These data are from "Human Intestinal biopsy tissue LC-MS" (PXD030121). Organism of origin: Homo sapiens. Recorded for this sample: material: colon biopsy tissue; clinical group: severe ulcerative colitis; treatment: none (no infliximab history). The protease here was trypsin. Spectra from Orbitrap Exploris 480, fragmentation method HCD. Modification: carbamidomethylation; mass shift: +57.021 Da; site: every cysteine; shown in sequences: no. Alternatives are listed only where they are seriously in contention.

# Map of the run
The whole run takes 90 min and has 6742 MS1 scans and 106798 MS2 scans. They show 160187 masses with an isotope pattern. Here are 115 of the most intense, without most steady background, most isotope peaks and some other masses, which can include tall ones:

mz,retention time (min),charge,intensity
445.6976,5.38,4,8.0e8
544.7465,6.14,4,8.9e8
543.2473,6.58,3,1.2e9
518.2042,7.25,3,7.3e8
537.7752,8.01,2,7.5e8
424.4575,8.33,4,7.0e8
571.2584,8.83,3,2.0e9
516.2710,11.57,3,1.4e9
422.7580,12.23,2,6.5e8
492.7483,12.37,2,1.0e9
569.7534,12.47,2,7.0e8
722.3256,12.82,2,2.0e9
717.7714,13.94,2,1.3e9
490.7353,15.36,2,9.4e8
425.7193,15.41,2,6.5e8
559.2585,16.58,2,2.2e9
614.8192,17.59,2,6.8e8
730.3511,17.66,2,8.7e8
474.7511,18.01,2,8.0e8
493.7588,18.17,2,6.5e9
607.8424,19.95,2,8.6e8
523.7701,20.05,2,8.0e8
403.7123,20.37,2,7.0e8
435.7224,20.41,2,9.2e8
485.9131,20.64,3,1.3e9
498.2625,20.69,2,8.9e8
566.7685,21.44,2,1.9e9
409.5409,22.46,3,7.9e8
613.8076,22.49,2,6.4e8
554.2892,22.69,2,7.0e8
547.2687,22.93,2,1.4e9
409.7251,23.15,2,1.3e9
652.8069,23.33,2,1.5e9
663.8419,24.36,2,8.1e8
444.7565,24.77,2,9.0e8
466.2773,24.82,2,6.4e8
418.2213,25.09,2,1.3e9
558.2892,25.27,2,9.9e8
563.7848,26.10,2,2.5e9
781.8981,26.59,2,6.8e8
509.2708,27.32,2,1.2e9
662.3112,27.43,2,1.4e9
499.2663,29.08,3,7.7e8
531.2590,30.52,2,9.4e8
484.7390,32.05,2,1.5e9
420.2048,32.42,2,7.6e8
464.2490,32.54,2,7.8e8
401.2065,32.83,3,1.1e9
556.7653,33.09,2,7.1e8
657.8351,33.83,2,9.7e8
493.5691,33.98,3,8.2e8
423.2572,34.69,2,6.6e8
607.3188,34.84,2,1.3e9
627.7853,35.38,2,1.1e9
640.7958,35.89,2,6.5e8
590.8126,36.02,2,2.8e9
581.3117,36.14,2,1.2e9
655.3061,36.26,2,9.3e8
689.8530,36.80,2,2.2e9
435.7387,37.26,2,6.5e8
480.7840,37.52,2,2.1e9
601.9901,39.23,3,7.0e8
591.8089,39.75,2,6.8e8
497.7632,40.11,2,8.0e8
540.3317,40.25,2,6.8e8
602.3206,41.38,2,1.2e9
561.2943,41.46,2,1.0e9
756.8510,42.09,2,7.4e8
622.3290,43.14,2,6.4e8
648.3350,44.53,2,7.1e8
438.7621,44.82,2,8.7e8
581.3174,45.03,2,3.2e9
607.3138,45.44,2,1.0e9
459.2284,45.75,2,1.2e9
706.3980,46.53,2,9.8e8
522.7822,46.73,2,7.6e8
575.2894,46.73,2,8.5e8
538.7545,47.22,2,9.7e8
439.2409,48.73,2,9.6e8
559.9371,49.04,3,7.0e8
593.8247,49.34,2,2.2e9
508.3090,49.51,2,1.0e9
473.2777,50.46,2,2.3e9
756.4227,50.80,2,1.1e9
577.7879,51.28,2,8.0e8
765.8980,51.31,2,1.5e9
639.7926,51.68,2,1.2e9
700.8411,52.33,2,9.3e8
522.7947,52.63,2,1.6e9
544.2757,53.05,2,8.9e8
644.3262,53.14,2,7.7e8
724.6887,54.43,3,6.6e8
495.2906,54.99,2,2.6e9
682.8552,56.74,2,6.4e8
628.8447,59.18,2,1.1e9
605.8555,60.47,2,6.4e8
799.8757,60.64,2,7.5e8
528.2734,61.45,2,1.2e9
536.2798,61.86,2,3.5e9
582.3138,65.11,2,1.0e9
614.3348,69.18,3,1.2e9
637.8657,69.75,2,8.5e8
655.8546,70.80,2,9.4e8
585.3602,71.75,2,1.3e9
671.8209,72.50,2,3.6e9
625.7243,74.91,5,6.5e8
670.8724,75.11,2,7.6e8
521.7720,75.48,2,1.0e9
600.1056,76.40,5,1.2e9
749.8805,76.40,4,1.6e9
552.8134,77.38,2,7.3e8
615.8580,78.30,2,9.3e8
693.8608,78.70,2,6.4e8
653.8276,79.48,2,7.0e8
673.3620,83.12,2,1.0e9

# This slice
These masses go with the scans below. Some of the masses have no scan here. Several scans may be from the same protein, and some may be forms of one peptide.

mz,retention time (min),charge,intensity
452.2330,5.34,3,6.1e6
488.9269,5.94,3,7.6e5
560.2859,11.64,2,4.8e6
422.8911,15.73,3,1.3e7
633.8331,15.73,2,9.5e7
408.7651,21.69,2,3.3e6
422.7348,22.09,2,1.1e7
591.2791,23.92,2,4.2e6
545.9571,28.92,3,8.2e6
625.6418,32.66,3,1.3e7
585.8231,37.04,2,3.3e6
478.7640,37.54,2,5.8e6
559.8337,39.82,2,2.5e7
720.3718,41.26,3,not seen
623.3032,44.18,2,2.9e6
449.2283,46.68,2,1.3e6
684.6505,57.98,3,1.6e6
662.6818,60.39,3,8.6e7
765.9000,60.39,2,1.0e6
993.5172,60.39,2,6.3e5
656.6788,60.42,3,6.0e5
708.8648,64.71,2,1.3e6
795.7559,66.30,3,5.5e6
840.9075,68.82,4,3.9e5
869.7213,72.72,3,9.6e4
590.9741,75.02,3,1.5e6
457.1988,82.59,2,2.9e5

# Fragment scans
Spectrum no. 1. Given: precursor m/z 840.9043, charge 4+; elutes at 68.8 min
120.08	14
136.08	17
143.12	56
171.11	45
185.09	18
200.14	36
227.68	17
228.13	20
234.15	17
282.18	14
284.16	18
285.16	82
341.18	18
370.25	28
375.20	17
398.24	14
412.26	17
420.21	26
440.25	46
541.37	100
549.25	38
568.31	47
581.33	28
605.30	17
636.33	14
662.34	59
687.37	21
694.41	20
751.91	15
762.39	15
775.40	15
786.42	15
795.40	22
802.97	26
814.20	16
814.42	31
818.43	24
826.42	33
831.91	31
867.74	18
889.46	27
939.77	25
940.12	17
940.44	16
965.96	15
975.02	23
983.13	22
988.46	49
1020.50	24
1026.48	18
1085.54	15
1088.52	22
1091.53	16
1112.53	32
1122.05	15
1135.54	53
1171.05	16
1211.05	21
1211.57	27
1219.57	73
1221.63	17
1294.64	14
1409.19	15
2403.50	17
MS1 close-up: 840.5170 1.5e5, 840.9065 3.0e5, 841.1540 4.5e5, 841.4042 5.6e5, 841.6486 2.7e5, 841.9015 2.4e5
Fragment matches:
  120.08 immonium F
  136.08 immonium Y
  143.12 a2
  171.11 b2
  234.15 y2
  285.16 b3
  370.25 a4
  375.20 internal-NLF
  398.24 b4
  420.21 y4
  549.25 y5
  636.33 internal-PCLHK
  662.34 y6
  867.74 y22³⁺
  889.46 y8
  965.96 y17²⁺
  988.46 y25³⁺
  1020.50 b9
  1135.54 y10
  1171.05 b20²⁺
  1211.05 y21-NH3²⁺
  1219.57 y21²⁺
Putative IDs:
#1 VANLFNTYPCLHKPNNNDIDMNLLEGESK | 99%

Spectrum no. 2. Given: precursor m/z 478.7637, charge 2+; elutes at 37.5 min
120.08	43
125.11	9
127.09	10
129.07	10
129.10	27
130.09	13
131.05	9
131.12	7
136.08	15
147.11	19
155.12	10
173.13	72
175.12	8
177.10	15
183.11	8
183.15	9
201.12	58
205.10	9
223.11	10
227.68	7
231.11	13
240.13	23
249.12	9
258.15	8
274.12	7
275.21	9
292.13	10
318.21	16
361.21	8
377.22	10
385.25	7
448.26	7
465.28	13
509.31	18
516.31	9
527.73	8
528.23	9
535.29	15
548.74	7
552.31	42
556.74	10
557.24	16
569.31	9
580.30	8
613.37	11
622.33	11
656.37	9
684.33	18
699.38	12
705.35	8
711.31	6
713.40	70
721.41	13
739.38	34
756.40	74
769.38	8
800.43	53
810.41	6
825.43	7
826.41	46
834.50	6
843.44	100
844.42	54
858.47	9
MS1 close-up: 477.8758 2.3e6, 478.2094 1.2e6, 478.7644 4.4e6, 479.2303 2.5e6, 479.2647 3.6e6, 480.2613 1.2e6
Fragment matches:
  120.08 immonium F
  129.10 y1-H2O
  130.09 y1-NH3
  147.11 y1
  173.13 a2
  177.10 internal-GF-CO
  183.11 b2-H2O
  201.12 b2
  205.10 internal-GF
  240.13 b3-H2O
  258.15 b3
  274.12 internal-SGF-H2O
  292.13 internal-SGF
  318.21 y2
  448.26 y3-NH3
  465.28 y3
  535.29 y4-NH3
  552.31 y4
  699.38 y5
  739.38 y6-NH3
  756.40 y6
  810.41 b7
  825.43 y7-H2O
  826.41 y7-NH3
  843.44 y7
Putative IDs:
#1 LSGFSFK(+43.01)K | 90%

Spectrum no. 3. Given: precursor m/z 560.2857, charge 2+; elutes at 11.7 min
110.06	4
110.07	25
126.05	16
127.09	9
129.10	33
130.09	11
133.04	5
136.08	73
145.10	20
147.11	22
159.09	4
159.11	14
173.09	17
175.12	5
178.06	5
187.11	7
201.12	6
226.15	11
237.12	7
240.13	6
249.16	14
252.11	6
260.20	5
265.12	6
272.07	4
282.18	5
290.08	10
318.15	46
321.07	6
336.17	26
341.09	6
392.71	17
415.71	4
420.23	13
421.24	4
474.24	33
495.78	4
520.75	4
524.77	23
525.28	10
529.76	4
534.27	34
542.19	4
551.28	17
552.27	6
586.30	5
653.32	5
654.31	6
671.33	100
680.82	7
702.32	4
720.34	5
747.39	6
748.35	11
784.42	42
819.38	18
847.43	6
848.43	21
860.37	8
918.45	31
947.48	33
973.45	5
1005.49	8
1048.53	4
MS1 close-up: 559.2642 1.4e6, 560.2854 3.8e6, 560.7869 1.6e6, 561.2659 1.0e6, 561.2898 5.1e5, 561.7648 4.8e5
Fragment matches:
  110.07 immonium H
  129.10 y1-H2O
  130.09 y1-NH3
  133.04 immonium C(cam)
  136.08 immonium Y
  145.10 a2
  147.11 y1
  173.09 b2
  237.12 internal-TY-CO
  252.11 internal-HN
  260.20 y2
  265.12 internal-TY
  318.15 b3-H2O
  336.17 y5²⁺
  392.71 y6²⁺
  420.23 y3
  474.24 y7²⁺
  524.77 y8²⁺
  534.27 y4
  551.28 p-H2O²⁺
  586.30 b5
  654.31 y5-NH3
  671.33 y5
  784.42 y6
  860.37 b7
  947.48 y7
  973.45 b8
  1048.53 y8
Putative IDs:
#1 ATYIHNCLK | 99%

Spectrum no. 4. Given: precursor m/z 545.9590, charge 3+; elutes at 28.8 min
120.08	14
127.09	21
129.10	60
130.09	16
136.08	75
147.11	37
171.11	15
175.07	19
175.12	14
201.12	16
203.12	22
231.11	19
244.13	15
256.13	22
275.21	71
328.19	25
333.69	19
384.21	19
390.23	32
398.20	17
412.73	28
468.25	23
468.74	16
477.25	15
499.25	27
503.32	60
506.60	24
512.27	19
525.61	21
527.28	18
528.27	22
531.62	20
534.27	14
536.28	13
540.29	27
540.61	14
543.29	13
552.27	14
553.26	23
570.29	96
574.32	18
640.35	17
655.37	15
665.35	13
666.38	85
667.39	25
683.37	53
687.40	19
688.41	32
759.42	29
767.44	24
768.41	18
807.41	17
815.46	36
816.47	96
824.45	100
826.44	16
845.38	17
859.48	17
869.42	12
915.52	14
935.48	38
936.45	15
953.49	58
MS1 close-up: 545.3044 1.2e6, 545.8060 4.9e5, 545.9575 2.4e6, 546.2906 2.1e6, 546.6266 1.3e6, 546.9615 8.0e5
Fragment matches:
  129.10 y1-H2O
  130.09 y1-NH3
  136.08 immonium Y
  147.11 y1
  244.13 internal-DK
  275.21 y2
  333.69 y5²⁺
  384.21 y6²⁺
  390.23 y3
  398.20 b7-NH3²⁺
  412.73 y7²⁺
  468.25 y8-H2O²⁺
  468.74 y8-NH3²⁺
  477.25 y8²⁺
  499.25 b4
  503.32 y4
  540.29 p-NH3³⁺
  552.27 b5-H2O
  553.26 b5-NH3
  570.29 b5
  665.35 b6-H2O
  666.38 y5
  683.37 b6
  767.44 y6
  824.45 y7
  869.42 b8
  935.48 y8-H2O
  936.45 y8-NH3
  953.49 y8
Putative IDs:
#1 (+43.01)-TPKEAIEGTYIDKK | 85%

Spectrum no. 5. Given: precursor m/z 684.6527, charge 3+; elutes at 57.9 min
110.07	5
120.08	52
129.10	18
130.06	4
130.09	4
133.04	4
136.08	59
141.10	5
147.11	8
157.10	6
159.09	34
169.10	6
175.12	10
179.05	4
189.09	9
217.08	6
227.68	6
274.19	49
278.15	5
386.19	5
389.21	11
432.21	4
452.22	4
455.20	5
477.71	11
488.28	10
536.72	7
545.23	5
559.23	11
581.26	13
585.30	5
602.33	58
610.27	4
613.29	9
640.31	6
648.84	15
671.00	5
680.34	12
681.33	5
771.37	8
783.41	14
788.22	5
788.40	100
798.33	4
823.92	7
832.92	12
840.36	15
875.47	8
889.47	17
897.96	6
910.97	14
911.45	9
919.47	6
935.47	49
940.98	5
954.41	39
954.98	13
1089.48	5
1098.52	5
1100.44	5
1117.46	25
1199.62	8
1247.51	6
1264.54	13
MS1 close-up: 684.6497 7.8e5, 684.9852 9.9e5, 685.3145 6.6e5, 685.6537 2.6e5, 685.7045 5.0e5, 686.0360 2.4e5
Fragment matches:
  110.07 immonium H
  120.08 immonium F
  129.10 a2
  133.04 immonium C(cam)
  136.08 immonium Y
  157.10 b2
  159.09 immonium W
  175.12 y1
  274.19 y2
  386.19 y6-NH3²⁺
  389.21 y3
  452.22 b5
  477.71 b9²⁺
  488.28 y4
  559.23 b10²⁺
  581.26 b6
  585.30 y5-NH3
  602.33 y5
  680.34 b7
  771.37 y6-NH3
  788.40 y6
  840.36 b8
  935.47 y7
  954.41 b9
  1089.48 a10
  1098.52 y8
  1100.44 b10-NH3
  1117.46 b10
  1247.51 b11-NH3
  1264.54 b11
Putative IDs:
#1 GVTGHEVCNYFWNVDVR | 99%

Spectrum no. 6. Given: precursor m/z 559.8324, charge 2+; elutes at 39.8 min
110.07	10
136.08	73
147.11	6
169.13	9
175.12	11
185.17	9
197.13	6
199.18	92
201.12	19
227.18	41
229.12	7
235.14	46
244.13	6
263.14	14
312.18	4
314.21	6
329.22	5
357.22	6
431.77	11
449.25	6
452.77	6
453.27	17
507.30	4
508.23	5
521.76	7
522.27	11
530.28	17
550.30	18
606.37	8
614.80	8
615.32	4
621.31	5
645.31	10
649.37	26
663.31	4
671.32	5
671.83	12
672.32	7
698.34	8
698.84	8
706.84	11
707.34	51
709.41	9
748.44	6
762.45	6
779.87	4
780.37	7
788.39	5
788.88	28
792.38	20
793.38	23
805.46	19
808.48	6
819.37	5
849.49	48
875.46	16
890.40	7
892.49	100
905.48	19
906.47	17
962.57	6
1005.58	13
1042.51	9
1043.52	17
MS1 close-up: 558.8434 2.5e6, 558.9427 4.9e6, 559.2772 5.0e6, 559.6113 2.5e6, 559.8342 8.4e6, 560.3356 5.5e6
Fragment matches:
  147.11 y1
  199.18 a2
  227.18 b2
  244.13 internal-SGV
  314.21 b3
  357.22 internal-LSGV
  449.25 y3
  550.30 y4
  649.37 y5
  748.44 y6
  805.46 y7
  875.46 y8-NH3
  892.49 y8
  1005.58 y9
Putative IDs:
#1 ILSGVVTK(+43.01)MK | 80%
#2 ILSGVVTKMK(+43.01) | 10%
The peaks do not settle the modification site.

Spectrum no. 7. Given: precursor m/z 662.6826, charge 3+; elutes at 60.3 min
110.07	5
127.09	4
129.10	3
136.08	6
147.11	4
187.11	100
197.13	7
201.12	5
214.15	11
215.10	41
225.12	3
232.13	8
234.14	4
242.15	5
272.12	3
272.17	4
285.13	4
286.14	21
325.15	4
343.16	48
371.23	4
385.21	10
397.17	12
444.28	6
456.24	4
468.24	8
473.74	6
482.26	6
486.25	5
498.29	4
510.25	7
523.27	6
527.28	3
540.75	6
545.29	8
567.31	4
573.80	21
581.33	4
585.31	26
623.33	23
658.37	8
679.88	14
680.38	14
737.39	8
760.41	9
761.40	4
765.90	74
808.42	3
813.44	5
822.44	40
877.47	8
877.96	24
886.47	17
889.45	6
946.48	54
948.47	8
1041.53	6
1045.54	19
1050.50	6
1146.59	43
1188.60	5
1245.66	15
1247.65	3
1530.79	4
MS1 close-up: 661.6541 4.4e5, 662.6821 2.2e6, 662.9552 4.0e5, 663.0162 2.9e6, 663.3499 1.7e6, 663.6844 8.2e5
Fragment matches:
  129.10 y1-H2O
  147.11 y1
  187.11 a2
  201.12 internal-VT
  214.15 internal-QI-CO
  215.10 b2
  234.14 y2
  242.15 internal-QI
  286.14 internal-IGD
  325.15 b3-H2O
  343.16 b3
  385.21 internal-GDIV
  444.28 y4
  456.24 b4
  473.74 y8²⁺
  523.27 y9²⁺
  527.28 internal-CRPL
  573.80 y10²⁺
  623.33 y11²⁺
  679.88 y12²⁺
  680.38 y12²⁺ M+1
  737.39 y13²⁺
  760.41 y6
  765.90 y14²⁺
  813.44 y15-H2O²⁺
  822.44 y15²⁺
  877.47 y16-H2O²⁺
  877.96 y16-NH3²⁺
  886.47 y16²⁺
  889.45 y7
  946.48 y8
  1045.54 y9
  1146.59 y10
  1245.66 y11
  1530.79 y14
Putative IDs:
#1 DVQIGDIVTVGECRPLSK | 99%

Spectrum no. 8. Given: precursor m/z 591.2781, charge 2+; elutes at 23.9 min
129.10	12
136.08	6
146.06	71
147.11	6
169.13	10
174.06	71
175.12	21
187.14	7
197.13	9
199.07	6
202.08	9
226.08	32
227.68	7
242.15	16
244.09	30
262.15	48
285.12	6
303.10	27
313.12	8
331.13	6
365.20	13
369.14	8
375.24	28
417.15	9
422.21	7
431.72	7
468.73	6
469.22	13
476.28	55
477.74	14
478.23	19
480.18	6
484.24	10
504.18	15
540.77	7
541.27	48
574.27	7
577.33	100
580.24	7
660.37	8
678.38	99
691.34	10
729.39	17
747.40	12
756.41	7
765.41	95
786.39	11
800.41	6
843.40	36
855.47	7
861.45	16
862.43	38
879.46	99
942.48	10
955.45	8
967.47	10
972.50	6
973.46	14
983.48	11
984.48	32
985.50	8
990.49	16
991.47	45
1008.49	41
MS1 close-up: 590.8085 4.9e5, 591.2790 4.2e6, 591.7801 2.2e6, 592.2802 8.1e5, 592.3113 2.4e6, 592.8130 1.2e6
Fragment matches:
  146.06 a1
  174.06 b1
  175.12 y1
  202.08 internal-NS
  226.08 internal-EN-H2O
  244.09 internal-EN
  262.15 y2
  303.10 b2
  313.12 internal-ENS-H2O
  331.13 internal-ENS
  375.24 y3
  417.15 b3
  476.28 y4
  504.18 b4
  577.33 y5
  660.37 y6-H2O
  678.38 y6
  747.40 y7-H2O
  765.41 y7
  861.45 y8-H2O
  862.43 y8-NH3
  879.46 y8
  990.49 y9-H2O
  991.47 y9-NH3
  1008.49 y9
Putative IDs:
#1 (+42.01)-MENSTTTISR | 99%

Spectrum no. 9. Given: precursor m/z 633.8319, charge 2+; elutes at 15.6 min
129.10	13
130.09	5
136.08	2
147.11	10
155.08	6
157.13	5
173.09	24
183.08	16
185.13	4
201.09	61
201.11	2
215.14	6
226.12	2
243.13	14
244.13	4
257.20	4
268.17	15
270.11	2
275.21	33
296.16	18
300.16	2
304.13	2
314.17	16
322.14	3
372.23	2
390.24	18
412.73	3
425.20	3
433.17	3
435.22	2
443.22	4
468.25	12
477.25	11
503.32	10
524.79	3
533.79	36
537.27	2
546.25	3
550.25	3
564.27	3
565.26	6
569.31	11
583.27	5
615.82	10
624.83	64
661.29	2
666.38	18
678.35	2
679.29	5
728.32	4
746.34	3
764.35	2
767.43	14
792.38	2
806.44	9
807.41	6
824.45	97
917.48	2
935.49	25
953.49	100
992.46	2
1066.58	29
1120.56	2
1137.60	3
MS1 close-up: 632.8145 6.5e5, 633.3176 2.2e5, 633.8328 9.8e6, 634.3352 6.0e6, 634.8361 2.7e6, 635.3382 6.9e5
Against scan 4, this peptide measures about 369.21 Da lighter. The peaks in common include that scan's y3, y4, y5, y6, y7, y7²⁺, y8 and y8²⁺. Shifted by that mass: scan 4's b5 to 201.09 (b2 here), b6 to 314.17 (b3 here).
Fragment matches:
  129.10 y1-H2O
  130.09 y1-NH3
  136.08 immonium Y
  147.11 y1
  157.13 internal-AI-CO
  173.09 a2
  183.08 b2-H2O
  185.13 internal-AI
  201.09 b2
  215.14 internal-IE-CO
  243.13 internal-IE
  244.13 internal-DK
  257.20 y2-H2O
  275.21 y2
  296.16 b3-H2O
  300.16 internal-IEG
  304.13 internal-GTY-H2O
  314.17 b3
  322.14 internal-GTY
  372.23 y3-H2O
  390.24 y3
  412.73 y7²⁺
  425.20 b4-H2O
  435.22 internal-GTYI
  443.22 b4
  468.25 y8-H2O²⁺
  477.25 y8²⁺
  503.32 y4
  524.79 y9-H2O²⁺
  533.79 y9²⁺
  569.31 y10²⁺
  583.27 b6-H2O
  624.83 p-H2O²⁺
  666.38 y5
  746.34 b7-H2O
  764.35 b7
  767.43 y6
  806.44 y7-H2O
  824.45 y7
  935.49 y8-H2O
  953.49 y8
  992.46 b9
  1066.58 y9
  1120.56 b10
Putative IDs:
#1 EAIEGTYIDKK | 99%

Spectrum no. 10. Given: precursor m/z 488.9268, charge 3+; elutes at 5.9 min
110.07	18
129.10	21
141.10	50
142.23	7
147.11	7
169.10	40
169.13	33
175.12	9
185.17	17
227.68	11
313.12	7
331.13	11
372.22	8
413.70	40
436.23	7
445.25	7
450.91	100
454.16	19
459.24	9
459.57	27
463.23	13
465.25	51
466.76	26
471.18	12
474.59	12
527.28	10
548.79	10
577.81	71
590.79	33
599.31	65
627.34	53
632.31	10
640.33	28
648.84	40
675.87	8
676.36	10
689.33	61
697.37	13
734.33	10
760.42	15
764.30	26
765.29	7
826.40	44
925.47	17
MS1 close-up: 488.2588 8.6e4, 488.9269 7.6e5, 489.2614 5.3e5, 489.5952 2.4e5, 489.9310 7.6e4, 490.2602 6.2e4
Fragment matches:
  110.07 immonium H
  141.10 a2
  169.10 b2
  175.12 y1
  372.22 internal-VTK(+43.01)
  413.70 y9²⁺
  463.23 y10²⁺
  465.25 y14³⁺
  548.79 y11²⁺
  590.79 y12-NH3²⁺
  599.31 y12²⁺
  632.31 y7
  640.33 y13-NH3²⁺
  648.84 y13²⁺
  689.33 y8
  697.37 y14²⁺
  826.40 y9
  925.47 y10
Putative IDs:
#1 APVTK(+43.01)VHGGSGGAQR | 75%

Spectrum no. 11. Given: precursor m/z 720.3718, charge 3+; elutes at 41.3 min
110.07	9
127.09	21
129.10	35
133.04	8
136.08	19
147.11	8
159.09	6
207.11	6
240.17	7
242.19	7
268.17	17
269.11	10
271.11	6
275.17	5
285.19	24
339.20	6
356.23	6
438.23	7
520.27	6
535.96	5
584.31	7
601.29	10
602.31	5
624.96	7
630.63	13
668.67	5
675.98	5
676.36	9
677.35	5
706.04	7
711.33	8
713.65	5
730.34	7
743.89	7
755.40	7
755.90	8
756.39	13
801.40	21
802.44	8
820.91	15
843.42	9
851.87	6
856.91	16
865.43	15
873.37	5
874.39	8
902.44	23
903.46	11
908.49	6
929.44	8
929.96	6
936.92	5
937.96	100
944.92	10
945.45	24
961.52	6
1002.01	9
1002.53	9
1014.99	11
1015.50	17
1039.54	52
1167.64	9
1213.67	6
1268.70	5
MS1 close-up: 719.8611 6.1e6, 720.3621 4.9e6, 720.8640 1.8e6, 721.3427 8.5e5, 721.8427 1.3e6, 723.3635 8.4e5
Fragment matches:
  129.10 y1-H2O
  136.08 immonium Y
  147.11 y1
  268.17 b2-NH3
  275.17 y2
  285.19 b2
  339.20 b3-NH3
  356.23 b3
  438.23 y3
  520.27 y8²⁺
  601.29 y4
  730.34 y5
  756.39 y12²⁺
  820.91 y13²⁺
  843.42 y6
  874.39 b7-NH3
  902.44 y14²⁺
  929.44 y15-NH3²⁺
  937.96 y15²⁺
  1014.99 y16-NH3²⁺
  1015.50 y16-NH3²⁺ M+1
  1039.54 y8
  1167.64 y9
  1268.70 y10
Putative IDs:
#1 LK(+43.01)AYEDQTKPVLEYYQK | 80%
#2 (+43.01)-LKAYEDQTKPVLEYYQK | 5%
The peaks do not settle the modification site.

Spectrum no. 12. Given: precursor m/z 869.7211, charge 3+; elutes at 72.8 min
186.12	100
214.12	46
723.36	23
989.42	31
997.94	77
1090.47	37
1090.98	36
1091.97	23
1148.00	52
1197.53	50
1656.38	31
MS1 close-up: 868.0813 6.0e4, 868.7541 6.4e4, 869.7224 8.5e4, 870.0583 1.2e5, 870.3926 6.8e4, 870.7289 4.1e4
Fragment matches: no assignments
Putative IDs: not identified

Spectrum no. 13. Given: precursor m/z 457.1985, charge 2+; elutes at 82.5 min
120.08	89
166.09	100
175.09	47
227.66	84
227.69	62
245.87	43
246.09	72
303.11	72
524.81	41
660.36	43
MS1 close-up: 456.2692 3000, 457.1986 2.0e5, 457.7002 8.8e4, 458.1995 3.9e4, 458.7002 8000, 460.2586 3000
Fragment matches: no assignments
Putative IDs: no peptide assigned

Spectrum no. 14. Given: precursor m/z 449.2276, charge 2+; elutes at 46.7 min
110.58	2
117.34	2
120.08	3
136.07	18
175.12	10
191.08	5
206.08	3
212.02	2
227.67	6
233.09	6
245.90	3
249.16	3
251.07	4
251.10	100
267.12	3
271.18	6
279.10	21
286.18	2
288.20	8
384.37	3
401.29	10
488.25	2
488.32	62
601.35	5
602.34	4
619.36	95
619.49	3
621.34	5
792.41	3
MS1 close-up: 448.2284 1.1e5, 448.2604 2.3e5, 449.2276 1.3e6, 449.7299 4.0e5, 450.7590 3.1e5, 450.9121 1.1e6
Fragment matches:
  136.07 immonium Y
  175.12 y1
  251.10 a2
  271.18 y2-NH3
  279.10 b2
  288.20 y2
  401.29 y3
  488.32 y4
  601.35 y5-H2O
  619.36 y5
Putative IDs:
#1 DYMSIIR | 99%

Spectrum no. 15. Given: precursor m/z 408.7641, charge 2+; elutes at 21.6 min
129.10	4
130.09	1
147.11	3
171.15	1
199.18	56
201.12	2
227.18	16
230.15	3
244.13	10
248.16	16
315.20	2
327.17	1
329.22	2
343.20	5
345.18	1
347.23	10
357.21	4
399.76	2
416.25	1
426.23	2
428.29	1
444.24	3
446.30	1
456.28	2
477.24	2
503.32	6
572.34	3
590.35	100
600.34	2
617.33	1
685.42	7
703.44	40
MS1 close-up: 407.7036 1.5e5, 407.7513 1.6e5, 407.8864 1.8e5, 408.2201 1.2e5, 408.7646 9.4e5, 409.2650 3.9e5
Fragment matches:
  129.10 y1-H2O
  130.09 y1-NH3
  147.11 y1
  199.18 a2
  201.12 internal-LS
  227.18 b2
  230.15 y2-H2O
  244.13 internal-SGV
  248.16 y2
  329.22 y3-H2O
  343.20 internal-SGVV
  347.23 y3
  357.21 internal-LSGV
  399.76 p-H2O²⁺
  428.29 y4-H2O
  446.30 y4
  503.32 y5
  572.34 y6-H2O
  590.35 y6
  685.42 y7-H2O
  703.44 y7
Putative IDs:
#1 ILSGVVTK | 99%

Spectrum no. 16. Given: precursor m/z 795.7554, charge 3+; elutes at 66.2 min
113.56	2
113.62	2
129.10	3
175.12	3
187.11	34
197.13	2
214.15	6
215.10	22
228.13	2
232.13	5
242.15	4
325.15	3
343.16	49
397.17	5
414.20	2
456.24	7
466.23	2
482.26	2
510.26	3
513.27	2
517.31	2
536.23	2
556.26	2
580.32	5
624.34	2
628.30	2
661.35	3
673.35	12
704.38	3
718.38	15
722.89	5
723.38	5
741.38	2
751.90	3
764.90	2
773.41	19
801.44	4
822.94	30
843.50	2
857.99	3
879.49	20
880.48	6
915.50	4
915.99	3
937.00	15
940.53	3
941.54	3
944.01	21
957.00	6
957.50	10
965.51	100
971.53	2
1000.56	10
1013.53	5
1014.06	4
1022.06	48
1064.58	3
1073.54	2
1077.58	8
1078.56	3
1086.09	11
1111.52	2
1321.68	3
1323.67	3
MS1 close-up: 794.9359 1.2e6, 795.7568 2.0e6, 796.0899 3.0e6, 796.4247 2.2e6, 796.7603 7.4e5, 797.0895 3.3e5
Compared with scan 7, the neutral mass is about 399.22 Da heavier. Recurring here: that scan's b2, b3 and b4. Moved by the same mass, divided by the ion's charge: that scan's y4 to 843.50 (y7 here), y8²⁺ to 673.35 (y11²⁺ here), y9²⁺ to 722.89 (y12²⁺ here), y10²⁺ to 773.41 (y13²⁺ here), y11²⁺ to 822.94 (y14²⁺ here).
Fragment matches:
  175.12 y1
  187.11 a2
  214.15 internal-QI-CO
  215.10 b2
  228.13 internal-VQ
  242.15 internal-QI
  325.15 b3-H2O
  343.16 b3
  414.20 internal-QIGD
  456.24 b4
  513.27 b5
  580.32 y9²⁺
  628.30 b6
  673.35 y11²⁺
  722.89 y12²⁺
  723.38 y12²⁺ M+1
  741.38 b7
  764.90 y13-NH3²⁺
  773.41 y13²⁺
  822.94 y14²⁺
  843.50 y7
  879.49 y15²⁺
  937.00 y16²⁺
  957.00 y17-NH3²⁺
  957.50 y17-NH3²⁺ M+1
  965.51 y17²⁺
  1013.53 y18-NH3²⁺
  1022.06 y18²⁺
  1077.58 y19-NH3²⁺
  1086.09 y19²⁺
Putative IDs:
#1 DVQIGDIVTVGECRPLSK(+43.01)TVR | 70%

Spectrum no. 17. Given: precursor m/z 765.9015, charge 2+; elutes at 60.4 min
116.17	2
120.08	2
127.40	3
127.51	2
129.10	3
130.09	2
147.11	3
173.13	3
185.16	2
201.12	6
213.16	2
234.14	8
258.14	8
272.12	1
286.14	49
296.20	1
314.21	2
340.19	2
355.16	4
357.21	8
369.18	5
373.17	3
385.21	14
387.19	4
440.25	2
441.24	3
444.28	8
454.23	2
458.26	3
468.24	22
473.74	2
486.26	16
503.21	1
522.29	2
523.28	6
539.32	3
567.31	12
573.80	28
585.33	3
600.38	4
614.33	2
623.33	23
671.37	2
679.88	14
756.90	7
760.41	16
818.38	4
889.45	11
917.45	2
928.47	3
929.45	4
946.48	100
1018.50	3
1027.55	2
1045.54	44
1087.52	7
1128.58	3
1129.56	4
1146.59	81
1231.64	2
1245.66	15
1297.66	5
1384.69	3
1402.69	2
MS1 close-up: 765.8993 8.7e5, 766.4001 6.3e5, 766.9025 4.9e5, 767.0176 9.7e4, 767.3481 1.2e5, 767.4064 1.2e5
Against scan 7, the neutral mass is about 455.24 Da lighter. The two peak together, so the shorter may have broken off the longer in the ion source. Shared peaks include that scan's y8²⁺, y9, y9²⁺, y10, y10²⁺, y11, y11²⁺ and y12²⁺.
Fragment matches:
  129.10 y1-H2O
  130.09 y1-NH3
  147.11 y1
  173.13 internal-VT-CO
  185.16 internal-IV-CO
  201.12 internal-VT
  213.16 internal-IV
  234.14 y2
  258.14 a3
  286.14 b3
  296.20 internal-IVT-H2O
  314.21 internal-IVT
  357.21 a4
  385.21 b4
  387.19 internal-TVGE
  444.28 y4
  458.26 a5
  468.24 b5-H2O
  473.74 y8²⁺
  486.26 b5
  503.21 internal-GECR
  523.28 y9²⁺
  567.31 b6-H2O
  573.80 y10²⁺
  585.33 b6
  600.38 y5
  614.33 y11-H2O²⁺
  623.33 y11²⁺
  679.88 y12²⁺
  756.90 p-H2O²⁺
  760.41 y6
  889.45 y7
  928.47 y8-H2O
  929.45 y8-NH3
  946.48 y8
  1045.54 y9
  1087.52 b10
  1128.58 y10-H2O
  1129.56 y10-NH3
  1146.59 y10
  1245.66 y11
  1297.66 b12
  1384.69 b13
Putative IDs:
#1 GDIVTVGECRPLSK | 99%

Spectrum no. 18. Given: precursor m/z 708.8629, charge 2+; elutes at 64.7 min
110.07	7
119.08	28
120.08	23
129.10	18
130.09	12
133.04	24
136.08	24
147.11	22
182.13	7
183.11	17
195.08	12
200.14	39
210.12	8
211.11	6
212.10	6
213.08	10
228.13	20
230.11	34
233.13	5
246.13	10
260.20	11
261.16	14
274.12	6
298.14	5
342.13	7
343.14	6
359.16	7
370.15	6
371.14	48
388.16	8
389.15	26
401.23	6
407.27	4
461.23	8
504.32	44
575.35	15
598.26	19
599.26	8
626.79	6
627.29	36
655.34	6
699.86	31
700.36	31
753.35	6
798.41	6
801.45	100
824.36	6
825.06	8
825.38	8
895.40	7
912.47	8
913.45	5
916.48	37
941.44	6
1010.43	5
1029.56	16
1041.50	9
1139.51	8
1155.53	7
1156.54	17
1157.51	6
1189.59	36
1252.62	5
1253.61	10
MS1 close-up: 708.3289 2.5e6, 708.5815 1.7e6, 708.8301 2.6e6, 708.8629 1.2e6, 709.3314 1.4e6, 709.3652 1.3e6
Fragment matches:
  120.08 immonium F
  129.10 y1-H2O
  130.09 y1-NH3
  133.04 immonium C(cam)
  147.11 y1
  200.14 a2
  210.12 b2-H2O
  211.11 b2-NH3
  213.08 internal-DP
  228.13 b2
  246.13 internal-CL-CO
  260.20 y2
  274.12 internal-CL
  298.14 internal-PEA
  342.13 internal-DPE
  370.15 b3-H2O
  371.14 b3-NH3
  388.16 b3
  389.15 internal-CLD
  401.23 y7²⁺
  407.27 y3
  504.32 y4
  575.35 y5
  598.26 b5-H2O
  655.34 internal-PEAPFL
  699.86 p-H2O²⁺
  700.36 p-H2O²⁺ M+1
  801.45 y7
  824.36 b7-H2O
  895.40 b8-H2O
  916.48 y8
  1029.56 y9
  1139.51 b10-H2O
  1189.59 y10
Putative IDs:
#1 QVCLDPEAPFLK | 99%

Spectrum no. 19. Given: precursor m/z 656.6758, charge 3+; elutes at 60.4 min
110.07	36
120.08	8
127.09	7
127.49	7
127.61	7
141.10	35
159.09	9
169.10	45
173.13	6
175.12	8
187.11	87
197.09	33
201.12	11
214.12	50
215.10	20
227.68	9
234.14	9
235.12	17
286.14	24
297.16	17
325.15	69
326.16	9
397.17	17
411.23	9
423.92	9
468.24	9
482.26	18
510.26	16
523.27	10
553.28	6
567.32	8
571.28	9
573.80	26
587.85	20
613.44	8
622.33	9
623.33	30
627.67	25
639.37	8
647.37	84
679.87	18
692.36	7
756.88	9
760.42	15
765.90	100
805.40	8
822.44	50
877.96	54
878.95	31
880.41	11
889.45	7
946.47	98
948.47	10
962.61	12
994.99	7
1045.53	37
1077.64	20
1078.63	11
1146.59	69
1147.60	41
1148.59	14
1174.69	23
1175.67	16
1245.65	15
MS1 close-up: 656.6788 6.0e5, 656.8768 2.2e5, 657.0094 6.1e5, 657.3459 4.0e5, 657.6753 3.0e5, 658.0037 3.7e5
Compared with scan 7, this peptide measures about 18.02 Da lighter. Recurring here: scan 7's y9, y9²⁺, y10, y10²⁺, y11, y11²⁺, y12²⁺ and y14²⁺.
Fragment matches:
  169.10 a2
  173.13 internal-VT-CO
  197.09 b2
  201.12 internal-VT
  234.14 y2
  286.14 internal-IGD
  297.16 a3
  325.15 b3
  523.27 y9²⁺
  573.80 y10²⁺
  623.33 y11²⁺
  679.87 y12²⁺
  756.88 y14-H2O²⁺
  760.42 y6
  765.90 y14²⁺
  805.40 b8-NH3
  822.44 b8
  877.96 y16-NH3²⁺
  889.45 y7
  946.47 y8
  1045.53 y9
  1146.59 y10
  1245.65 y11
Putative IDs:
#1 D(-18.01)VQIGDIVTVGECRPLSK | 85%

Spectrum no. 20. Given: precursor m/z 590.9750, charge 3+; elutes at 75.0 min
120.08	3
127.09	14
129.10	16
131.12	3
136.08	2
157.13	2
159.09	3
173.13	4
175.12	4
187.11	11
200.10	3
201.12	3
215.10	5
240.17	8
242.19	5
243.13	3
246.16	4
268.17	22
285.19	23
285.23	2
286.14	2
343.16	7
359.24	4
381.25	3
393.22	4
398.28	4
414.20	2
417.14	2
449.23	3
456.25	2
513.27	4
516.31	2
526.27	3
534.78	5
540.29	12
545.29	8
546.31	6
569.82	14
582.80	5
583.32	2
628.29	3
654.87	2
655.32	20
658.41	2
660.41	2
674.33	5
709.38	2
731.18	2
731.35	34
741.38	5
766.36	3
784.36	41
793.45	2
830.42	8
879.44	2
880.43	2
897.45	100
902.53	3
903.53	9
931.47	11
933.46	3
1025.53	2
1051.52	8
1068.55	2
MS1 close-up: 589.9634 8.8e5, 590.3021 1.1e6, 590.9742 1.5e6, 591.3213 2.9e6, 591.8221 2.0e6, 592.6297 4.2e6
Compared with scan 7, this peptide measures about 215.12 Da lighter. Shared peaks include scan 7's b2, b3 and b4. Shifted by that mass: scan 7's y7 to 674.33 (y5 here), y8 to 731.35 (y6 here), y9 to 830.42 (y7 here), y10 to 931.47 (y8 here).
Fragment matches:
  187.11 a2
  215.10 b2
  286.14 internal-IGD
  343.16 b3
  414.20 internal-QIGD
  456.25 b4
  513.27 b5
  628.29 b6
  674.33 y5
  731.35 y6
  741.38 b7
  830.42 y7
  931.47 y8
Putative IDs:
#1 DVQIGDIVTVGECRPL | 99%

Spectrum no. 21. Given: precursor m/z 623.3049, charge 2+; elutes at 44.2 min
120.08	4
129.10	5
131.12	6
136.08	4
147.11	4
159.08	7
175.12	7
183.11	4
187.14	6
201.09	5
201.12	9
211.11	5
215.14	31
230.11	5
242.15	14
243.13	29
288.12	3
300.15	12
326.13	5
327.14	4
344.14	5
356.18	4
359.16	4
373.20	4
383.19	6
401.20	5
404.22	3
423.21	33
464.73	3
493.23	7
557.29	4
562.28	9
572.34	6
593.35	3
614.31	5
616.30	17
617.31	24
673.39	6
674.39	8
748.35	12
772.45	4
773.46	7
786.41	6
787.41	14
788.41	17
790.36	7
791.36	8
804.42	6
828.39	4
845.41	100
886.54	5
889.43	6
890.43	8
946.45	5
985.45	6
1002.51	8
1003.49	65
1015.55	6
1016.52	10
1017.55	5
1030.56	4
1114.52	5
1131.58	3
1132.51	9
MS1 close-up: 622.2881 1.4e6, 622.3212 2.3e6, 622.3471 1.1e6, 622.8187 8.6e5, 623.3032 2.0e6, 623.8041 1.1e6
Fragment matches:
  159.08 internal-GT
  175.12 y1
  215.14 a2
  243.13 b2
  288.12 internal-EGT
  300.15 b3
  373.20 a4
  383.19 b4-H2O
  401.20 b4
  423.21 y6²⁺
  464.73 y7-H2O²⁺
  493.23 y8-H2O²⁺
  562.28 y4
  748.35 y5
  845.41 y6
  946.45 y7
  1132.51 y9
Putative IDs:
#1 LEGTPWCNLR | 99%

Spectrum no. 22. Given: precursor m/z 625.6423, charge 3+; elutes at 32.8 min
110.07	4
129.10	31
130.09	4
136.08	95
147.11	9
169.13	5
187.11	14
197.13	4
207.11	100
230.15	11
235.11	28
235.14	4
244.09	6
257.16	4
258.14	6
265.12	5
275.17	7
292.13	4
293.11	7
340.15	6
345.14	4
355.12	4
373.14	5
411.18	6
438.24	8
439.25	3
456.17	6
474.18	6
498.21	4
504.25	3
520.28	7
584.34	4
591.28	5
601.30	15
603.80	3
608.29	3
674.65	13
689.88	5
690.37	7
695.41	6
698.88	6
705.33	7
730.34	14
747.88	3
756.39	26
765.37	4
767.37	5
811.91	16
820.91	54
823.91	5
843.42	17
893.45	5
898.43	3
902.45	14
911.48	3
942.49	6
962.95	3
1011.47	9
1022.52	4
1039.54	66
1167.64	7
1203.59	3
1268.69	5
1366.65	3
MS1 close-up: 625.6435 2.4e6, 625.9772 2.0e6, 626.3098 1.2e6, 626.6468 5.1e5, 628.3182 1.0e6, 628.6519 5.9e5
Fragment matches:
  129.10 y1-H2O
  130.09 y1-NH3
  136.08 immonium Y
  147.11 y1
  169.13 internal-PV-CO
  197.13 internal-PV
  207.11 a2
  230.15 internal-TK
  235.11 b2
  244.09 internal-DQ
  257.16 y2-H2O
  258.14 y2-NH3
  265.12 internal-YE-CO
  275.17 y2
  292.13 internal-YQ
  293.11 internal-YE
  345.14 internal-DQT
  355.12 internal-EDQ-H2O
  373.14 internal-EDQ
  438.24 y3
  439.25 internal-PVLE
  474.18 internal-EDQT
  520.28 y8²⁺
  601.30 y4
  689.88 y11-H2O²⁺
  690.37 y11-H2O²⁺ M+1
  698.88 y11²⁺
  730.34 y5
  756.39 y12²⁺
  811.91 y13-H2O²⁺
  820.91 y13²⁺
  843.42 y6
  902.45 y14²⁺
  942.49 y7
  1022.52 y8-NH3
  1039.54 y8
  1167.64 y9
  1268.69 y10
Putative IDs:
#1 AYEDQTKPVLEYYQK | 99%

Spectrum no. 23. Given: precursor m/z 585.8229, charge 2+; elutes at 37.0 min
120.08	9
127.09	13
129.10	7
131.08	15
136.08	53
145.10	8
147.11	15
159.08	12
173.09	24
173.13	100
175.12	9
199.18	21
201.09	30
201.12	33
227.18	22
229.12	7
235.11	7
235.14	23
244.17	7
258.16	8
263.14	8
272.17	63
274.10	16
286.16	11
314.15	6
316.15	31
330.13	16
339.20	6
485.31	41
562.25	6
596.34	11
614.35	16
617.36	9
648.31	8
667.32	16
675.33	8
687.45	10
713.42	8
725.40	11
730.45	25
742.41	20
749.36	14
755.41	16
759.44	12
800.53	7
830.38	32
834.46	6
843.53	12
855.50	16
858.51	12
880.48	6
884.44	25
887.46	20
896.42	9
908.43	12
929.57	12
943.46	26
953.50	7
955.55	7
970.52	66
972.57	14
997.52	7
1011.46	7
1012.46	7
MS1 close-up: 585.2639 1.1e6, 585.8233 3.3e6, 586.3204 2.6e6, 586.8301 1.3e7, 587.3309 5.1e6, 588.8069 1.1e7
Fragment matches:
  129.10 y1-H2O
  147.11 y1
  173.13 a2
  201.12 b2
  316.15 b3
  339.20 internal-PLQ
  485.31 y4
  596.34 y5-H2O
  614.35 y5
  742.41 y6
  855.50 y7
  953.50 y8-NH3
  970.52 y8
Putative IDs:
#1 SIDLQEPLQK | 99%

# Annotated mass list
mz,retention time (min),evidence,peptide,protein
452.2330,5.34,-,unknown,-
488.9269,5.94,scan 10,APVTK(+43.01)VHGGSGGAQR (uncertain),"PDLIM3 (or a close relative), if the peptide is right"
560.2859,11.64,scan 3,ATYIHNCLK,VTA1
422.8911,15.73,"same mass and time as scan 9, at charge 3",EAIEGTYIDKK,RPS11
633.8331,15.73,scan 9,EAIEGTYIDKK,RPS11
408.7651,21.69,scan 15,ILSGVVTK,RPS11
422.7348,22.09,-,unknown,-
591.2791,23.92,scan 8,(+42.01)-MENSTTTISR,PLS1
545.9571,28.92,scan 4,(+43.01)-TPKEAIEGTYIDKK,RPS11
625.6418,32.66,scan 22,AYEDQTKPVLEYYQK,AK3
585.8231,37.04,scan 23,SIDLQEPLQK,GNE
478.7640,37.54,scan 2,LSGFSFK(+43.01)K,MARCKS
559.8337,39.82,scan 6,ILSGVVTK(+43.01)MK (site uncertain),RPS11
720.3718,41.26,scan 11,LK(+43.01)AYEDQTKPVLEYYQK (site uncertain),AK3
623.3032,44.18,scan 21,LEGTPWCNLR,GP2
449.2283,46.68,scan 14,DYMSIIR,GNE
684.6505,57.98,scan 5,GVTGHEVCNYFWNVDVR,CERT1
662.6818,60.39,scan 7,DVQIGDIVTVGECRPLSK,RPS11
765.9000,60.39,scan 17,GDIVTVGECRPLSK,RPS11
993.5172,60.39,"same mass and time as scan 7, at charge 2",DVQIGDIVTVGECRPLSK,RPS11
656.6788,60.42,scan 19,D(-18.01)VQIGDIVTVGECRPLSK,RPS11
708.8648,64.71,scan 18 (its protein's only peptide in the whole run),QVCLDPEAPFLK,CXCL6 (rests on one peptide)
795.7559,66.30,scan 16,DVQIGDIVTVGECRPLSK(+43.01)TVR (uncertain),"RPS11, if the peptide is right"
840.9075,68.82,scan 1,VANLFNTYPCLHKPNNNDIDMNLLEGESK,PLS1
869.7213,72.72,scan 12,unknown,-
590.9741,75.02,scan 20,DVQIGDIVTVGECRPL,RPS11
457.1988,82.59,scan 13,unknown,-

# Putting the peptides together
- Scans 1 and 8: 2 peptides of Plastin-1 (PLS1, Q14651). These scans cover residues 1-10 and 368-396 of its 629 residues.
- Scans 4, 6, 7, 9, 15, 17, 19 and 20: 7 peptides of Small ribosomal subunit protein uS17 (RPS11, P62280). These scans cover residues 46-59, 72-81 and 119-136 of its 158 residues. Scan 16 may belong here too.
- Scans 11 and 22: 2 peptides of GTP:AMP phosphotransferase AK3, mitochondrial (AK3, Q9UIJ7). These scans cover residues 173-189 of its 227 residues.
- Scans 14 and 23: 2 peptides of Bifunctional UDP-N-acetylglucosamine 2-epimerase/N-acetylmannosamine kinase (GNE, Q9Y223). These scans cover residues 196-202 and 376-385 of its 722 residues.